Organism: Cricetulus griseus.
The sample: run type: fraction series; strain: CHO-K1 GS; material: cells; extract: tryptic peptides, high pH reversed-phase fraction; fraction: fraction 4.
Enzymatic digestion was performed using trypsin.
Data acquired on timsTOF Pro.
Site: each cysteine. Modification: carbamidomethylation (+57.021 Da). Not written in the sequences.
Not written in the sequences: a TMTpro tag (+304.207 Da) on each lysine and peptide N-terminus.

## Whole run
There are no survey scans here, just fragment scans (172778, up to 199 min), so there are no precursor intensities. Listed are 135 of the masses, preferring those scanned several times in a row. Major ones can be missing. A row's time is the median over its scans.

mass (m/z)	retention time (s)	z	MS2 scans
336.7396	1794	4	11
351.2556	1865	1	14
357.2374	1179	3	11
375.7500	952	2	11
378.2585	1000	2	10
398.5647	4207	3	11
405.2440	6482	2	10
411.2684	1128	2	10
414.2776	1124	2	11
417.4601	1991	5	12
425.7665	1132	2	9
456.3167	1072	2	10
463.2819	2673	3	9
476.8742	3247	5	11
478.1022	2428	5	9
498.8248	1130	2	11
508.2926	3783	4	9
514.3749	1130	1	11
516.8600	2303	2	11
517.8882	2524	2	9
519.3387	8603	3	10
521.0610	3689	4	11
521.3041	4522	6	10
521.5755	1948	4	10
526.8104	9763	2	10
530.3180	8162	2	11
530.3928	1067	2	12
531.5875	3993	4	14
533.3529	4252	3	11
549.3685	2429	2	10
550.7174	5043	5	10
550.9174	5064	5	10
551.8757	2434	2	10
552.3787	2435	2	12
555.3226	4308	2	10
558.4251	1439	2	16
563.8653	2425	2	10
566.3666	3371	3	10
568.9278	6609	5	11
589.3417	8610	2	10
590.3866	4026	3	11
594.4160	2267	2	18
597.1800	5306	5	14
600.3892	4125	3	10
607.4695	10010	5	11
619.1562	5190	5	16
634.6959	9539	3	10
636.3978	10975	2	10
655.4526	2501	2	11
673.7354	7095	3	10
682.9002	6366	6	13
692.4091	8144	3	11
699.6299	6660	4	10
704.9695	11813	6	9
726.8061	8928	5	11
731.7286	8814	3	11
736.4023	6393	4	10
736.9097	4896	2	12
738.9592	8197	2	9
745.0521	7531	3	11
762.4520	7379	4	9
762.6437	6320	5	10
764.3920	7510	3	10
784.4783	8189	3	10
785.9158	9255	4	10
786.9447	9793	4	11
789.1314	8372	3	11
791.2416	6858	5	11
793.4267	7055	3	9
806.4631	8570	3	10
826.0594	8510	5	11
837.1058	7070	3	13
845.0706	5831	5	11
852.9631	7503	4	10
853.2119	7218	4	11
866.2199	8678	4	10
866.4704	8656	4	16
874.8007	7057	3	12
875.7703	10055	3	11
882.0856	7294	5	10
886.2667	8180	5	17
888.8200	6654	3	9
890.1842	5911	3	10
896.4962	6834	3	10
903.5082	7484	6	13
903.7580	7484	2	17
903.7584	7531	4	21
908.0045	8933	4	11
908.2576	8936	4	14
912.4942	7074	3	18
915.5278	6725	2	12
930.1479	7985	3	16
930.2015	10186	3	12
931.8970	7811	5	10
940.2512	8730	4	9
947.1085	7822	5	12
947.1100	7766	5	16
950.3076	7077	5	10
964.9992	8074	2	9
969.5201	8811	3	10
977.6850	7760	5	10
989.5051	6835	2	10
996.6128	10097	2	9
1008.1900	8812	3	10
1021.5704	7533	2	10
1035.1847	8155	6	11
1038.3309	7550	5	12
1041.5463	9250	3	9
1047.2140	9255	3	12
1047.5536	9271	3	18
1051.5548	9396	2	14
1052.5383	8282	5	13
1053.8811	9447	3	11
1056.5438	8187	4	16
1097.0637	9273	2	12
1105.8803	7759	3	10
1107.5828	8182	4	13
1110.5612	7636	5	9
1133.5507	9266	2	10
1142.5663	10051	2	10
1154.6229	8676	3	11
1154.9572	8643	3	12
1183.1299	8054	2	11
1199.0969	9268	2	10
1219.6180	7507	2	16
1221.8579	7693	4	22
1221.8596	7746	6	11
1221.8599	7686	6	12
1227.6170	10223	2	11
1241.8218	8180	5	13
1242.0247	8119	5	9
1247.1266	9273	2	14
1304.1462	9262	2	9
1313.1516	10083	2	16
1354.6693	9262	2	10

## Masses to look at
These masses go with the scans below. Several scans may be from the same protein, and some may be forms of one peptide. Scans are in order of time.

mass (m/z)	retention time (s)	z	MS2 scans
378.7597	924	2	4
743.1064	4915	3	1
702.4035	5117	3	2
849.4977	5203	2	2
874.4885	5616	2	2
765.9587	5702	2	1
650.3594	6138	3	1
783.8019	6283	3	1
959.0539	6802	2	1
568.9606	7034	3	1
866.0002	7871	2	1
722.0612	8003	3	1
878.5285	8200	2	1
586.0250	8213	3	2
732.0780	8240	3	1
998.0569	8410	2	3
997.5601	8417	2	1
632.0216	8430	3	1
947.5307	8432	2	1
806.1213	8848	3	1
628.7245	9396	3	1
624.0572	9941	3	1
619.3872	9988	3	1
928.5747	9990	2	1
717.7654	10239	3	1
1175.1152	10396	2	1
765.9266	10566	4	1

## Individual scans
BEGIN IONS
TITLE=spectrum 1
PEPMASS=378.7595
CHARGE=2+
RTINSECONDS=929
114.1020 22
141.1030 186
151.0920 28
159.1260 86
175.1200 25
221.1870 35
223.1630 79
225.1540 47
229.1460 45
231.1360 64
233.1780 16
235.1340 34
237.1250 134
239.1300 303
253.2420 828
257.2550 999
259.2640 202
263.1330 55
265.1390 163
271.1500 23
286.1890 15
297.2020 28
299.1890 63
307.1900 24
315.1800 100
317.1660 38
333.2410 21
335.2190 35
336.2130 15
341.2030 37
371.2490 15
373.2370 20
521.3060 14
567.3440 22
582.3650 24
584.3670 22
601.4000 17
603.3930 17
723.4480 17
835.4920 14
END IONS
Proposed peptide: unknown

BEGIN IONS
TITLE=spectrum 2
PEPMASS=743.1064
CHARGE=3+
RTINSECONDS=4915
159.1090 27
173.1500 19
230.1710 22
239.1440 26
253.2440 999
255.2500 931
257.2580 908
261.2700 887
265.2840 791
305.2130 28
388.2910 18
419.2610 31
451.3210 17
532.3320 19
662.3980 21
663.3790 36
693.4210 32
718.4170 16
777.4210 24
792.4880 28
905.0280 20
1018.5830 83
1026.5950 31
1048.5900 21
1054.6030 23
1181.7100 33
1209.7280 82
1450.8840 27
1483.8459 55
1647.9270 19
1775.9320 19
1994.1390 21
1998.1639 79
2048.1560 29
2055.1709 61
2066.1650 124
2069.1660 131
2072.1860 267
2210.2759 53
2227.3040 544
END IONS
Proposed peptide: NIMNKPEVNQK
Probability correct: 90%
Runners-up: none
Fragment matches:
305.2130 tag ion
419.2610 b1
451.3210 y1
532.3320 b2
663.3790 b3
693.4210 y3
718.4170 b7^2
777.4210 b4
792.4880 y4
905.0280 y10^2
1018.5830 y6
1209.7280 b5
1450.8840 y7
2227.3040 p

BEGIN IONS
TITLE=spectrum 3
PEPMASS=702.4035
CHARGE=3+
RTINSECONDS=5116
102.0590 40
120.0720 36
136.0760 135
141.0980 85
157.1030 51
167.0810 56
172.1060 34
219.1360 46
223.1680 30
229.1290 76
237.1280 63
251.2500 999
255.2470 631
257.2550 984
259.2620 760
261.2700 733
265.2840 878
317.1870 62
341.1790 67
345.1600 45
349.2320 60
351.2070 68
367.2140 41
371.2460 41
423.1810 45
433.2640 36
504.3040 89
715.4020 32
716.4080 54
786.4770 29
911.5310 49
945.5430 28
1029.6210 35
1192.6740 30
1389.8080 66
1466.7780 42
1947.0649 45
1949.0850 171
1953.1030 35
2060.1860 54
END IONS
Proposed peptide: GAAPNVVYTYTGKR
Probability correct: 90%
Runners-up: none
Fragment matches:
136.0760 immonium Y
504.3040 b3
715.4020 b5
911.5310 y5-17
1029.6210 y6
1192.6740 y7

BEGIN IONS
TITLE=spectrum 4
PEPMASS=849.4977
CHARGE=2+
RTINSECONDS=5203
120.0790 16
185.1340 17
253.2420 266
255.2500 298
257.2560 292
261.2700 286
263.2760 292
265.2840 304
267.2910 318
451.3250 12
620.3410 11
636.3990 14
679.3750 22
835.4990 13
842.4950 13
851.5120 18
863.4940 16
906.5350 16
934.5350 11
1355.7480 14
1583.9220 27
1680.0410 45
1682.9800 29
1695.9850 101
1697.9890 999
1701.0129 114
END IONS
Proposed peptide: CTLLAAQANK
Probability correct: 90%
Runners-up: none
Fragment matches:
451.3250 y1
636.3990 y3
679.3750 b3
835.4990 y5
863.4940 b5
906.5350 y6
934.5350 b6
1697.9890 p

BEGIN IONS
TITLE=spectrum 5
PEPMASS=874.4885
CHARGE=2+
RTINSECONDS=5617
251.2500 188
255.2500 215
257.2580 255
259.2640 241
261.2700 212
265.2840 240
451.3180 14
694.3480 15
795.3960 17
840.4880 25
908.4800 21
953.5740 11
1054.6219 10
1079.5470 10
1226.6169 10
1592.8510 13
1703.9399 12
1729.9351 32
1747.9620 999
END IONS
Proposed peptide: GCTATLGNFAK
Probability correct: 90%
Runners-up: none
Fragment matches:
451.3180 y1
694.3480 b4
795.3960 b5
840.4880 y5
908.4800 b6
953.5740 y6
1054.6219 y7
1079.5470 b8
1226.6169 b9
1747.9620 p

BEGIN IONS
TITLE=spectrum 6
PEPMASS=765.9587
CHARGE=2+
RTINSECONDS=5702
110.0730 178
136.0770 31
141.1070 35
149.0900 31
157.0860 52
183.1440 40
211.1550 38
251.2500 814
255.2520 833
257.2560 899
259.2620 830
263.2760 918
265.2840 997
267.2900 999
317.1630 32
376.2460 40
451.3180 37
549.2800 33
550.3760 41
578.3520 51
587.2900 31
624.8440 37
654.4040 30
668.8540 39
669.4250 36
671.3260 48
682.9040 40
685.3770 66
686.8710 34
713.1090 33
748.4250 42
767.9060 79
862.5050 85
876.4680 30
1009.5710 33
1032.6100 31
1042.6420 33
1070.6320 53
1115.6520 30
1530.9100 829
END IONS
Proposed peptide: TATLGNFAK
Probability correct: 35%
Runners-up: none
Fragment matches:
451.3180 y1
578.3520 b3
669.4250 y3
862.5050 b6
1009.5710 b7

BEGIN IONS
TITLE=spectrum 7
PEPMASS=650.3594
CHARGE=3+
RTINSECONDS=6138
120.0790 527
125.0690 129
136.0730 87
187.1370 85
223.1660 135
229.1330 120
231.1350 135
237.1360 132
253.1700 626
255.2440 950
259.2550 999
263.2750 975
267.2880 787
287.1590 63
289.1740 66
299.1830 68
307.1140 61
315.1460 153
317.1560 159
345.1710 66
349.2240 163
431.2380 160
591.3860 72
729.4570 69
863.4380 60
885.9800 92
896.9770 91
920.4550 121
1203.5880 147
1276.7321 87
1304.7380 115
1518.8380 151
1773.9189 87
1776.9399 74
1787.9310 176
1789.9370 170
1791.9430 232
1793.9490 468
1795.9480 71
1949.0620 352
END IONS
Proposed peptide: ATIRPWGAFVDQQR
Probability correct: 90%
Runners-up: none
Fragment matches:
120.0790 immonium F
431.2380 y3
729.4570 b4-17
863.4380 y7
920.4550 y8
1203.5880 y10
1304.7380 b9
1518.8380 b11
1949.0620 p

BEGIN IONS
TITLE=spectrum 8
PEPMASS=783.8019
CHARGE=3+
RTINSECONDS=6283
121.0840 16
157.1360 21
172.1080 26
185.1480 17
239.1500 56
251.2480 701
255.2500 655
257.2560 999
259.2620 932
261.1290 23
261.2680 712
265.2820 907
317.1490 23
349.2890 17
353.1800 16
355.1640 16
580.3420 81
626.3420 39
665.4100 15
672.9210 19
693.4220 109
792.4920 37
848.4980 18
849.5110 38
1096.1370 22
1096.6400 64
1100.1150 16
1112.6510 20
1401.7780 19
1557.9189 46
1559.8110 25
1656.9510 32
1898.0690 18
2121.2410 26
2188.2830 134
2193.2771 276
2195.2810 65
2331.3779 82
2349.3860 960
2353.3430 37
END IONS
Proposed peptide: GFALVGVGSEASSKK
Probability correct: 90%
Runners-up: none
Fragment matches:
580.3420 b3
693.4220 b4
792.4920 b5
849.5110 b6
1557.9189 y10
1656.9510 y11
2349.3860 p

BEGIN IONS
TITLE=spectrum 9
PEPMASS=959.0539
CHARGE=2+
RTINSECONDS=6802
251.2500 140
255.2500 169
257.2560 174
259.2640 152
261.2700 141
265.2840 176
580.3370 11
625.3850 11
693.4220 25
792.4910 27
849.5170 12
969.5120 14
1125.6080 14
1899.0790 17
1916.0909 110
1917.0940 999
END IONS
Compared with scan 8, this peptide measures about 432.29 Da lighter. Recurring here: that scan's b3, b4, b5 and b6. Moved by the same mass: scan 8's y10 to 1125.6080 (y9 here).
Proposed peptide: GFALVGVGSEASSK
Probability correct: 90%
Runners-up: none
Fragment matches:
580.3370 b3
625.3850 y3
693.4220 b4
792.4910 b5
849.5170 b6
969.5120 y7
1125.6080 y9
1917.0940 p

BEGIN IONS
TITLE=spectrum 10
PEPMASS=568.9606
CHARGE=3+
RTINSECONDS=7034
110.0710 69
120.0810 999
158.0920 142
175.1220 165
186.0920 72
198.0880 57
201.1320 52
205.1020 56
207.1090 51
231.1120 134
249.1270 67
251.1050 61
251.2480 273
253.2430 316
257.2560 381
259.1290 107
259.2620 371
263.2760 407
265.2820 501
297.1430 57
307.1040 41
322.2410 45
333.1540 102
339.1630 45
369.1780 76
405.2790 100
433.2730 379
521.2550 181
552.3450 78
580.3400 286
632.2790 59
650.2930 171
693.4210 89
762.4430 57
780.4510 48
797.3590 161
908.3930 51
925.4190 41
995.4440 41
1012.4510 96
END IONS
Proposed peptide: QFLSQFEMQSR
Probability correct: 99%
Runners-up: none
Fragment matches:
120.0810 immonium F
158.0920 y1-17
175.1220 y1
405.2790 a1
433.2730 b1
521.2550 y4
552.3450 a2
580.3400 b2
632.2790 y5-18
650.2930 y5
693.4210 b3
762.4430 b4-18
780.4510 b4
797.3590 y6
908.3930 y7-17
925.4190 y7
1012.4510 y8

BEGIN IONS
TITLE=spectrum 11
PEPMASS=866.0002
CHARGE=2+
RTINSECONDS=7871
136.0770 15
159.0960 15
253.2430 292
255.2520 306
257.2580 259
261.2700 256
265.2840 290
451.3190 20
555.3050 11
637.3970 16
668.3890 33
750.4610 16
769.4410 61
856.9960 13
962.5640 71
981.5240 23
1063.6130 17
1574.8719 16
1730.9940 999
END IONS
Proposed peptide: SYLTPDLWK
Probability correct: 90%
Runners-up: none
Fragment matches:
136.0770 immonium Y
451.3190 y1
555.3050 b2
637.3970 y2
668.3890 b3
769.4410 b4
856.9960 p-18^2
962.5640 y5
981.5240 b6
1063.6130 y6
1730.9940 p

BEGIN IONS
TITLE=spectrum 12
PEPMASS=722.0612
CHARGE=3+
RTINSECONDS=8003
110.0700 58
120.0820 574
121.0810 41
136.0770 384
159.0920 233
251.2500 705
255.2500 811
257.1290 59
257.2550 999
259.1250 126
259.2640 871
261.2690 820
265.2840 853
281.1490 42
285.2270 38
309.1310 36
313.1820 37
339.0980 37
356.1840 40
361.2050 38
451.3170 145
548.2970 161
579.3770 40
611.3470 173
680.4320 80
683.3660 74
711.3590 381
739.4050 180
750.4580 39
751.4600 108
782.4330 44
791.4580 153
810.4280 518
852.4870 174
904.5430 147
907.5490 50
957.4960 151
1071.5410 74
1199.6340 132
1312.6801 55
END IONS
Proposed peptide: NEYVFNQLLQCK
Probability correct: 99%
Runners-up: none
Fragment matches:
120.0820 immonium F
136.0770 immonium Y
451.3170 y1
548.2970 b2
611.3470 y2
683.3660 a3
711.3590 b3
739.4050 y3
782.4330 a4
810.4280 b4
852.4870 y4
957.4960 b5
1071.5410 b6
1312.6801 b8

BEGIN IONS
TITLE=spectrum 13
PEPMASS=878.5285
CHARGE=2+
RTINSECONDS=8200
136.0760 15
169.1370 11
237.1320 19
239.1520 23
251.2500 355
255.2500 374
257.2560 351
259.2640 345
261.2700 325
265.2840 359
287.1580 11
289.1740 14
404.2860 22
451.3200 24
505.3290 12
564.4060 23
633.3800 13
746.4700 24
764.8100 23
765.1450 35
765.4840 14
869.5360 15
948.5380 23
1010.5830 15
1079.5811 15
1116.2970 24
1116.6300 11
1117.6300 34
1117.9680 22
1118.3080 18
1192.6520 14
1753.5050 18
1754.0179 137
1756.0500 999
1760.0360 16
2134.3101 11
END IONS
Proposed peptide: VTQISDMILK
Probability correct: 90%
Runners-up: none
Fragment matches:
404.2860 b1
451.3200 y1
505.3290 b2
564.4060 y2
633.3800 b3
746.4700 b4
869.5360 p-18^2
948.5380 b6
1010.5830 y6
1079.5811 b7
1192.6520 b8
1756.0500 p

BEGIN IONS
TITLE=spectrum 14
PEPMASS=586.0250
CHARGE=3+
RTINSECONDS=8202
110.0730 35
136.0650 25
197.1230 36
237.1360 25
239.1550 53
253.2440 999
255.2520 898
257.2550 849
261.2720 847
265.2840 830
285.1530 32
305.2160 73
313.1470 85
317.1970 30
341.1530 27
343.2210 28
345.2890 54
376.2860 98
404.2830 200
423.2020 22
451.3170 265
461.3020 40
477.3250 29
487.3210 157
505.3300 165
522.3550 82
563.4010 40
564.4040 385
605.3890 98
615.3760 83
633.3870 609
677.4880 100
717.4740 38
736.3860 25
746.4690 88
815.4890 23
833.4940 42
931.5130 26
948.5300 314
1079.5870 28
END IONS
Same neutral mass as scan 13, in a different charge state and at about the same time. Recurring here: that scan's b1, b2, b3, b4, b6, y1 and y2.
Proposed peptide: VTQISDMILK
Probability correct: 99%
Runners-up: none
Fragment matches:
305.2160 tag ion
376.2860 a1
404.2830 b1
451.3170 y1
487.3210 b2-18
505.3300 b2
564.4040 y2
605.3890 a3
615.3760 b3-18
633.3870 b3
677.4880 y3
746.4690 b4
815.4890 b5-18
833.4940 b5
931.5130 b6-17
948.5300 b6

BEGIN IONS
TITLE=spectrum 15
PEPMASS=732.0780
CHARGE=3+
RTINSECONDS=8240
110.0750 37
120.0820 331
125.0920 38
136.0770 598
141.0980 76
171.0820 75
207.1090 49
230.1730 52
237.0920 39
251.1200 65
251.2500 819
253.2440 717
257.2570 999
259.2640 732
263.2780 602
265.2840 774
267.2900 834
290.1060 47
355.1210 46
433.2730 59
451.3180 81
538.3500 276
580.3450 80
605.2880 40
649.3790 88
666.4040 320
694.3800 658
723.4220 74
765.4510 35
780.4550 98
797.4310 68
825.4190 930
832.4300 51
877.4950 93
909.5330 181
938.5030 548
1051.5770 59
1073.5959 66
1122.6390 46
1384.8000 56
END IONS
Proposed peptide: QFGGMLLAYSGVQSK
Probability correct: 99%
Runners-up: none
Fragment matches:
120.0820 immonium F
136.0770 immonium Y
433.2730 b1
451.3180 y1
538.3500 y2
580.3450 b2
649.3790 y3-17
666.4040 y3
694.3800 b4
797.4310 a5
825.4190 b5
909.5330 y6
938.5030 b6
1051.5770 b7
1122.6390 b8

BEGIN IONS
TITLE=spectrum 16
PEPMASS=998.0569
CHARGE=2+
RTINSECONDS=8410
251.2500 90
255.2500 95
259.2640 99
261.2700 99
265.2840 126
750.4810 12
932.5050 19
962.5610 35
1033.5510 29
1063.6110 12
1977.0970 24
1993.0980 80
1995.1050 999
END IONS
Relative to scan 11, this peptide measures about 264.11 Da heavier. Shared peaks include that scan's y5 and y6. Shifted by that mass: scan 11's b3 to 932.5050 (b5 here), b4 to 1033.5510 (b6 here).
Proposed peptide: TYSYLTPDLWK
Probability correct: 90%
Runners-up: none
Fragment matches:
750.4810 y3
932.5050 b5
962.5610 y5
1033.5510 b6
1063.6110 y6
1995.1050 p

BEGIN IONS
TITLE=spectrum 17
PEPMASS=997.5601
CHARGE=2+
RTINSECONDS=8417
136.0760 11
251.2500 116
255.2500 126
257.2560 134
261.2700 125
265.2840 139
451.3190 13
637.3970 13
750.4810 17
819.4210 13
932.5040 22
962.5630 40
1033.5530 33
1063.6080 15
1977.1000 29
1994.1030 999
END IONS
Proposed peptide: TYSYLTPNLWK
Probability correct: 90%
Runners-up: none
Fragment matches:
136.0760 immonium Y
451.3190 y1
637.3970 y2
750.4810 y3
819.4210 b4
932.5040 b5
1033.5530 b6

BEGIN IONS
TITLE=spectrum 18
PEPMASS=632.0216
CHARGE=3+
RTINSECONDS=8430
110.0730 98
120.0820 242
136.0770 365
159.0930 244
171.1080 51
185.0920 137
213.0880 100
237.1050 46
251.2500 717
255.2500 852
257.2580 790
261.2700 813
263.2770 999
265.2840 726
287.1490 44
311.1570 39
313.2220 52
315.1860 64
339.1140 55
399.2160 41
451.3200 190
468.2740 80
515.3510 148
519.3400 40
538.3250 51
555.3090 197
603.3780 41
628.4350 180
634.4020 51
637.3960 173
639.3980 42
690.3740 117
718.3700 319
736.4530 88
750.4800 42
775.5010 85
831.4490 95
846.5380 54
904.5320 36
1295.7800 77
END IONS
Compared with scan 11, the neutral mass is about 163.06 Da heavier. Recurring here: scan 11's y1 and y2. Moved by the same mass: scan 11's b2 to 718.3700 (b3 here), b3 to 831.4490 (b4 here).
Proposed peptide: YSYLTPDLWK
Probability correct: 99%
Runners-up: none
Fragment matches:
136.0770 immonium Y
159.0930 immonium W
451.3200 y1
468.2740 b1
555.3090 b2
637.3960 y2
690.3740 a3
718.3700 b3
750.4800 y3
831.4490 b4

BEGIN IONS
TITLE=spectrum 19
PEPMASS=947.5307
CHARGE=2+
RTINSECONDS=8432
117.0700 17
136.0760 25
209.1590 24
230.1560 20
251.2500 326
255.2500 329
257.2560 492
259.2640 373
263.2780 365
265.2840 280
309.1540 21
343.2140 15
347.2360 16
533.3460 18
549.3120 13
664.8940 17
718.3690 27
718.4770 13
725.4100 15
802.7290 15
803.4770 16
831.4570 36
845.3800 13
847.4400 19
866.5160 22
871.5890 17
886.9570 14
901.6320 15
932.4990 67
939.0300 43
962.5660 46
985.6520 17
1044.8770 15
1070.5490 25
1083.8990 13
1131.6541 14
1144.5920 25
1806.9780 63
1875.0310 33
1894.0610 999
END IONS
Proposed peptide: YSYLTPDLWK
Probability correct: 45%
Runners-up: none
Fragment matches:
136.0760 immonium Y
718.3690 b3
831.4570 b4
932.4990 b5
939.0300 p-17^2
962.5660 y5
1144.5920 b7
1894.0610 p

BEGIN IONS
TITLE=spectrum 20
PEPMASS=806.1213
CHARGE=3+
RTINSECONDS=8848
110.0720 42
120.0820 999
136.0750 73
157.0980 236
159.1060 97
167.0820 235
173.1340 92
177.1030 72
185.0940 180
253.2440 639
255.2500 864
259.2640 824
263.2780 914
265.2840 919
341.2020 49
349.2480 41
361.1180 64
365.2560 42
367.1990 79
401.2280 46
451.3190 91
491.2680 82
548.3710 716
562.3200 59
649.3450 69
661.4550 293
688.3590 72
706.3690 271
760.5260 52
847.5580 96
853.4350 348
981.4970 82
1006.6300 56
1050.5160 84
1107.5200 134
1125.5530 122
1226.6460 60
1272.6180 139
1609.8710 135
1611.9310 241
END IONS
Proposed peptide: ADASGFQSGFPSLSVLPK
Probability correct: 99%
Runners-up: none
Fragment matches:
120.0820 immonium F
451.3190 y1
548.3710 y2
562.3200 b3
649.3450 b4
661.4550 y3
688.3590 b5-18
706.3690 b5
760.5260 y4
847.5580 y5
853.4350 b6
981.4970 b7
1050.5160 b8-18
1125.5530 b9
1272.6180 b10

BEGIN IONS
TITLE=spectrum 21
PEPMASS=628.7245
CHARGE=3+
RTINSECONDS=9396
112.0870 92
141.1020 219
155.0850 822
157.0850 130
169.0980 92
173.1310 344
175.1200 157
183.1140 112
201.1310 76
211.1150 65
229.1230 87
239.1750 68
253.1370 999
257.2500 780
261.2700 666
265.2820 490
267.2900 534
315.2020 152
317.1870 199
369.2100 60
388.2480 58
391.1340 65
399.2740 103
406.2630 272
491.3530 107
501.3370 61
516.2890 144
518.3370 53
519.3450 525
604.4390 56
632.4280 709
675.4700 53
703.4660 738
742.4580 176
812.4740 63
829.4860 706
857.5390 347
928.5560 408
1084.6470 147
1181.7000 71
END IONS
Proposed peptide: TILAPGVVSILNINR
Probability correct: 99%
Runners-up: none
Fragment matches:
112.0870 immonium R-17
141.1020 internal-AP-28
169.0980 internal-AP
175.1200 y1
406.2630 b1
491.3530 a2
501.3370 b2-18
516.2890 y4
519.3450 b2
604.4390 a3
632.4280 b3
675.4700 a4
703.4660 b4
742.4580 y6
829.4860 y7
857.5390 b6
928.5560 y8
1084.6470 y10
1181.7000 y11

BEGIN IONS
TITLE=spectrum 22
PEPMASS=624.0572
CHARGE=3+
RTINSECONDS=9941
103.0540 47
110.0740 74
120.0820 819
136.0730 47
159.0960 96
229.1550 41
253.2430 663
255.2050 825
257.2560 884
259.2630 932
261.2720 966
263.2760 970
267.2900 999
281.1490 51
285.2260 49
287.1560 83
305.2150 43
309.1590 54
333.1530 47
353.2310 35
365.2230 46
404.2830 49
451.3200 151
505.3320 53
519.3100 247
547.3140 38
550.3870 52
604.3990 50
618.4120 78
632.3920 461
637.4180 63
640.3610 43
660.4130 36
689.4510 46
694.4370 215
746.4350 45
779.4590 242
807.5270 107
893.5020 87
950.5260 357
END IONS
Proposed peptide: VDLFNGLLGSVK
Probability correct: 90%
Runners-up: none
Fragment matches:
120.0820 immonium F
305.2150 tag ion
404.2830 b1
451.3200 y1
519.3100 b2
550.3870 y2
604.3990 a3
632.3920 b3
637.4180 y3
694.4370 y4
779.4590 b4
807.5270 y5
893.5020 b5
950.5260 b6

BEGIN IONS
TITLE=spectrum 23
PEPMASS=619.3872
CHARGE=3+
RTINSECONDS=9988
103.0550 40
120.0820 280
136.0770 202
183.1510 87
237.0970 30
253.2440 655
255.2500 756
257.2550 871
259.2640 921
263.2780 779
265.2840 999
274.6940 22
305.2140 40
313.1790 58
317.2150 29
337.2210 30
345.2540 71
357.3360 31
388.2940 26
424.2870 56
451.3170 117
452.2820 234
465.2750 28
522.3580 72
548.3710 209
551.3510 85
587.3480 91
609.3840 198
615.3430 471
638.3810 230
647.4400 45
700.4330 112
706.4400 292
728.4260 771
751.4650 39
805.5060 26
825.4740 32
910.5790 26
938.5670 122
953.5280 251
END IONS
Proposed peptide: FYLPILVPSAK
Probability correct: 99%
Runners-up: none
Fragment matches:
120.0820 immonium F
136.0770 immonium Y
305.2140 tag ion
424.2870 a1
451.3170 y1
452.2820 b1
522.3580 y2
587.3480 a2
609.3840 y3
615.3430 b2
700.4330 a3
706.4400 y4
728.4260 b3
805.5060 y5
825.4740 b4
938.5670 b5

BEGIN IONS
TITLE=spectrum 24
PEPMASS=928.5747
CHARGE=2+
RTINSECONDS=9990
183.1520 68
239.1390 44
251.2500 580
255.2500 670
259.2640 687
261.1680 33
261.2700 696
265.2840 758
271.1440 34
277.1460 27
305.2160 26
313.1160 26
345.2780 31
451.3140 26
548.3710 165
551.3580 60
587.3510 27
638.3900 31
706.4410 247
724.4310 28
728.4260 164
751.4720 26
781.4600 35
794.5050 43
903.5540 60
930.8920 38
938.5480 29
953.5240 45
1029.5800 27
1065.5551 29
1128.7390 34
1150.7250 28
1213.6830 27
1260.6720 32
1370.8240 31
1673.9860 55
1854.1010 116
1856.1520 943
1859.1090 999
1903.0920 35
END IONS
Same neutral mass as scan 23, at another charge and at about the same time. Recurring here: that scan's b3, y1 and y4.
Proposed peptide: FYLPILVPSAK
Probability correct: 90%
Runners-up: none
Fragment matches:
305.2160 tag ion
451.3140 y1
587.3510 a2
706.4410 y4
728.4260 b3
1128.7390 y8
1150.7250 b7
1856.1520 p

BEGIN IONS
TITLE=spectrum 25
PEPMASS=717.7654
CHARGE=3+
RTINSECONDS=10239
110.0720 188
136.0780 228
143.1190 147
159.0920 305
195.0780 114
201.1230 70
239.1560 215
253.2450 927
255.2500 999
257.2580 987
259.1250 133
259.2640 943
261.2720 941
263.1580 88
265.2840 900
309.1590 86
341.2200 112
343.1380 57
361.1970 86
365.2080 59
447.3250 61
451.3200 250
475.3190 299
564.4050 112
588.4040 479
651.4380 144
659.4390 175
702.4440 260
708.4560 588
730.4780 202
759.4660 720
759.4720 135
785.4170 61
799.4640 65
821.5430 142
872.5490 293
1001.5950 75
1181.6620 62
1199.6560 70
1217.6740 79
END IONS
Proposed peptide: GLINGLETDLLGSLK
Probability correct: 99%
Runners-up: none
Fragment matches:
341.2200 internal-LIN
447.3250 a2
451.3200 y1
475.3190 b2
564.4050 y2
588.4040 b3
651.4380 y3
702.4440 b4
708.4560 y4
759.4660 b5
821.5430 y5
872.5490 b6
1001.5950 b7
1199.6560 b9-18
1217.6740 b9

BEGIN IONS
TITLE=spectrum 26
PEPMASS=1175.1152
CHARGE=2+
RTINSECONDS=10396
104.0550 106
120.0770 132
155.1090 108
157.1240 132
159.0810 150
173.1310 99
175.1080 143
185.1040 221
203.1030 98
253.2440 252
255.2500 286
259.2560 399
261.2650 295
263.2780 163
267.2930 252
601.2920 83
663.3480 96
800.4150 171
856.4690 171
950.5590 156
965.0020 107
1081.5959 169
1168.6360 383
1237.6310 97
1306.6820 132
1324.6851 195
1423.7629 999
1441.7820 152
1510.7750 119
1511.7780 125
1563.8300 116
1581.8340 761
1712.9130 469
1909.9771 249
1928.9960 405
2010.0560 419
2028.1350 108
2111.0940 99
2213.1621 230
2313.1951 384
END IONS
Proposed peptide: TLFGNLMSSSVSALDTVTTT
Probability correct: 90%
Runners-up: none
Fragment matches:
104.0550 immonium M
203.1030 y2-18
950.5590 b6
1081.5959 b7
1168.6360 b8
1324.6851 b10-18
1423.7629 b11-18
1441.7820 b11
1510.7750 b12-18
1511.7780 b12-17
1581.8340 b13-18
1712.9130 b14
1928.9960 b16
2010.0560 b17-18
2111.0940 b18-18
2213.1621 b19-17

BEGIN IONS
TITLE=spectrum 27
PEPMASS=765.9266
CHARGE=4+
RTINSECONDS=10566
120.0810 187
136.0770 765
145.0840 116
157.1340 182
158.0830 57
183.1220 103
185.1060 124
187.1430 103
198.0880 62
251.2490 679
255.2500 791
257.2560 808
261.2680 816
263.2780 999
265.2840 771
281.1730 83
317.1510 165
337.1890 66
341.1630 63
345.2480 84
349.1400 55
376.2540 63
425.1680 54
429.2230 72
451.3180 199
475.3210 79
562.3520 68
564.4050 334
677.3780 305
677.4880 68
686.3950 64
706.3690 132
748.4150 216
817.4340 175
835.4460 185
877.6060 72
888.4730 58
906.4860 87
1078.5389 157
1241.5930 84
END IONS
Proposed peptide: AVSDASAGDYGSAIETLVTAISLIK
Probability correct: 99%
Runners-up: none
Fragment matches:
136.0770 immonium Y
376.2540 b1
451.3180 y1
475.3210 b2
562.3520 b3
564.4050 y2
677.3780 b4
677.4880 y3
748.4150 b5
817.4340 b6-18
835.4460 b6
877.6060 y5
888.4730 b7-18
906.4860 b7
1078.5389 b9
1241.5930 b10

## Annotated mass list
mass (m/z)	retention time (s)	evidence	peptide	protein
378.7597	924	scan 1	unassigned	-
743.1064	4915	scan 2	NIMNKPEVNQK	Kinesin-like protein KIF11 (A0A9J7HDL4)
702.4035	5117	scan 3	GAAPNVVYTYTGKR	Cpsf6
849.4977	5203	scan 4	CTLLAAQANK	Ankfy1
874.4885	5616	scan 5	GCTATLGNFAK	RPS2
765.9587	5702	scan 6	TATLGNFAK (only a guess)	RPS2, if the peptide is right
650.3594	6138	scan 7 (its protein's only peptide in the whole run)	ATIRPWGAFVDQQR	Rabac1 (rests on one peptide)
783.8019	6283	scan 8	GFALVGVGSEASSKK	Cpsf6
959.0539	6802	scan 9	GFALVGVGSEASSK	Cpsf6
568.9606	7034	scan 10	QFLSQFEMQSR	Cpsf6
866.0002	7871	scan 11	SYLTPDLWK	RPS2
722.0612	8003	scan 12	NEYVFNQLLQCK	Ankfy1
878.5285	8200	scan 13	VTQISDMILK	Kinesin-like protein KIF11 (A0A9J7HDL4)
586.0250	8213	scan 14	VTQISDMILK	Kinesin-like protein KIF11 (A0A9J7HDL4)
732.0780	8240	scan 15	QFGGMLLAYSGVQSK	Micu1
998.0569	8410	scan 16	TYSYLTPDLWK	RPS2
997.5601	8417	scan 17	TYSYLTPNLWK	a variant or close relative of RPS2
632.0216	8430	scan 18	YSYLTPDLWK	RPS2
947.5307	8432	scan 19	YSYLTPDLWK (only a guess)	RPS2, if the peptide is right
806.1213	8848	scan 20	ADASGFQSGFPSLSVLPK	Mst1r
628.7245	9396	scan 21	TILAPGVVSILNINR	Kinesin-like protein KIF11 (A0A9J7HDL4)
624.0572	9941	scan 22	VDLFNGLLGSVK	Mst1r
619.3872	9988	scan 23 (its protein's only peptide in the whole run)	FYLPILVPSAK	Glt8d1 (rests on one peptide)
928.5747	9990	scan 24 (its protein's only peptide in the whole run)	FYLPILVPSAK	Glt8d1 (rests on one peptide)
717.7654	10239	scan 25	GLINGLETDLLGSLK	Kinesin-like protein KIF11 (A0A9J7HDL4)
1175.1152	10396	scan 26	TLFGNLMSSSVSALDTVTTT	Kinesin-like protein KIF11 (A0A9J7HDL4)
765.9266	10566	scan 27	AVSDASAGDYGSAIETLVTAISLIK	Cpsf6

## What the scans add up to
- Scans 2, 13, 14, 21, 25 and 26: 5 peptides of Kinesin-like protein KIF11 (LOC113839111, A0A9J7HDL4). These scans cover residues 358-368, 565-584, 600-609 and 623-652 of its 1051 residues.
- Scans 3, 8, 9, 10 and 27: 5 peptides of Cleavage and polyadenylation specificity factor subunit 6 (Cpsf6, A0A9J7F539). These scans cover residues 67-80, 125-139, 162-172 and 469-493 of its 589 residues.
- Scans 4 and 12: 2 peptides of Rabankyrin-5 (Ankfy1, A0A9J7GDE8). These scans cover residues 34-43 and 379-390 of its 1169 residues.
- Scans 5, 11, 16, 17 and 18: 5 peptides of Small ribosomal subunit protein uS5 (RPS2, P46791) or of its close relatives. Scans 6 and 19 may belong here too.
- Scans 20 and 22: 2 peptides of Macrophage-stimulating protein receptor (Mst1r, A0A9J7FX84). These scans cover residues 226-243 and 439-450 of its 1397 residues.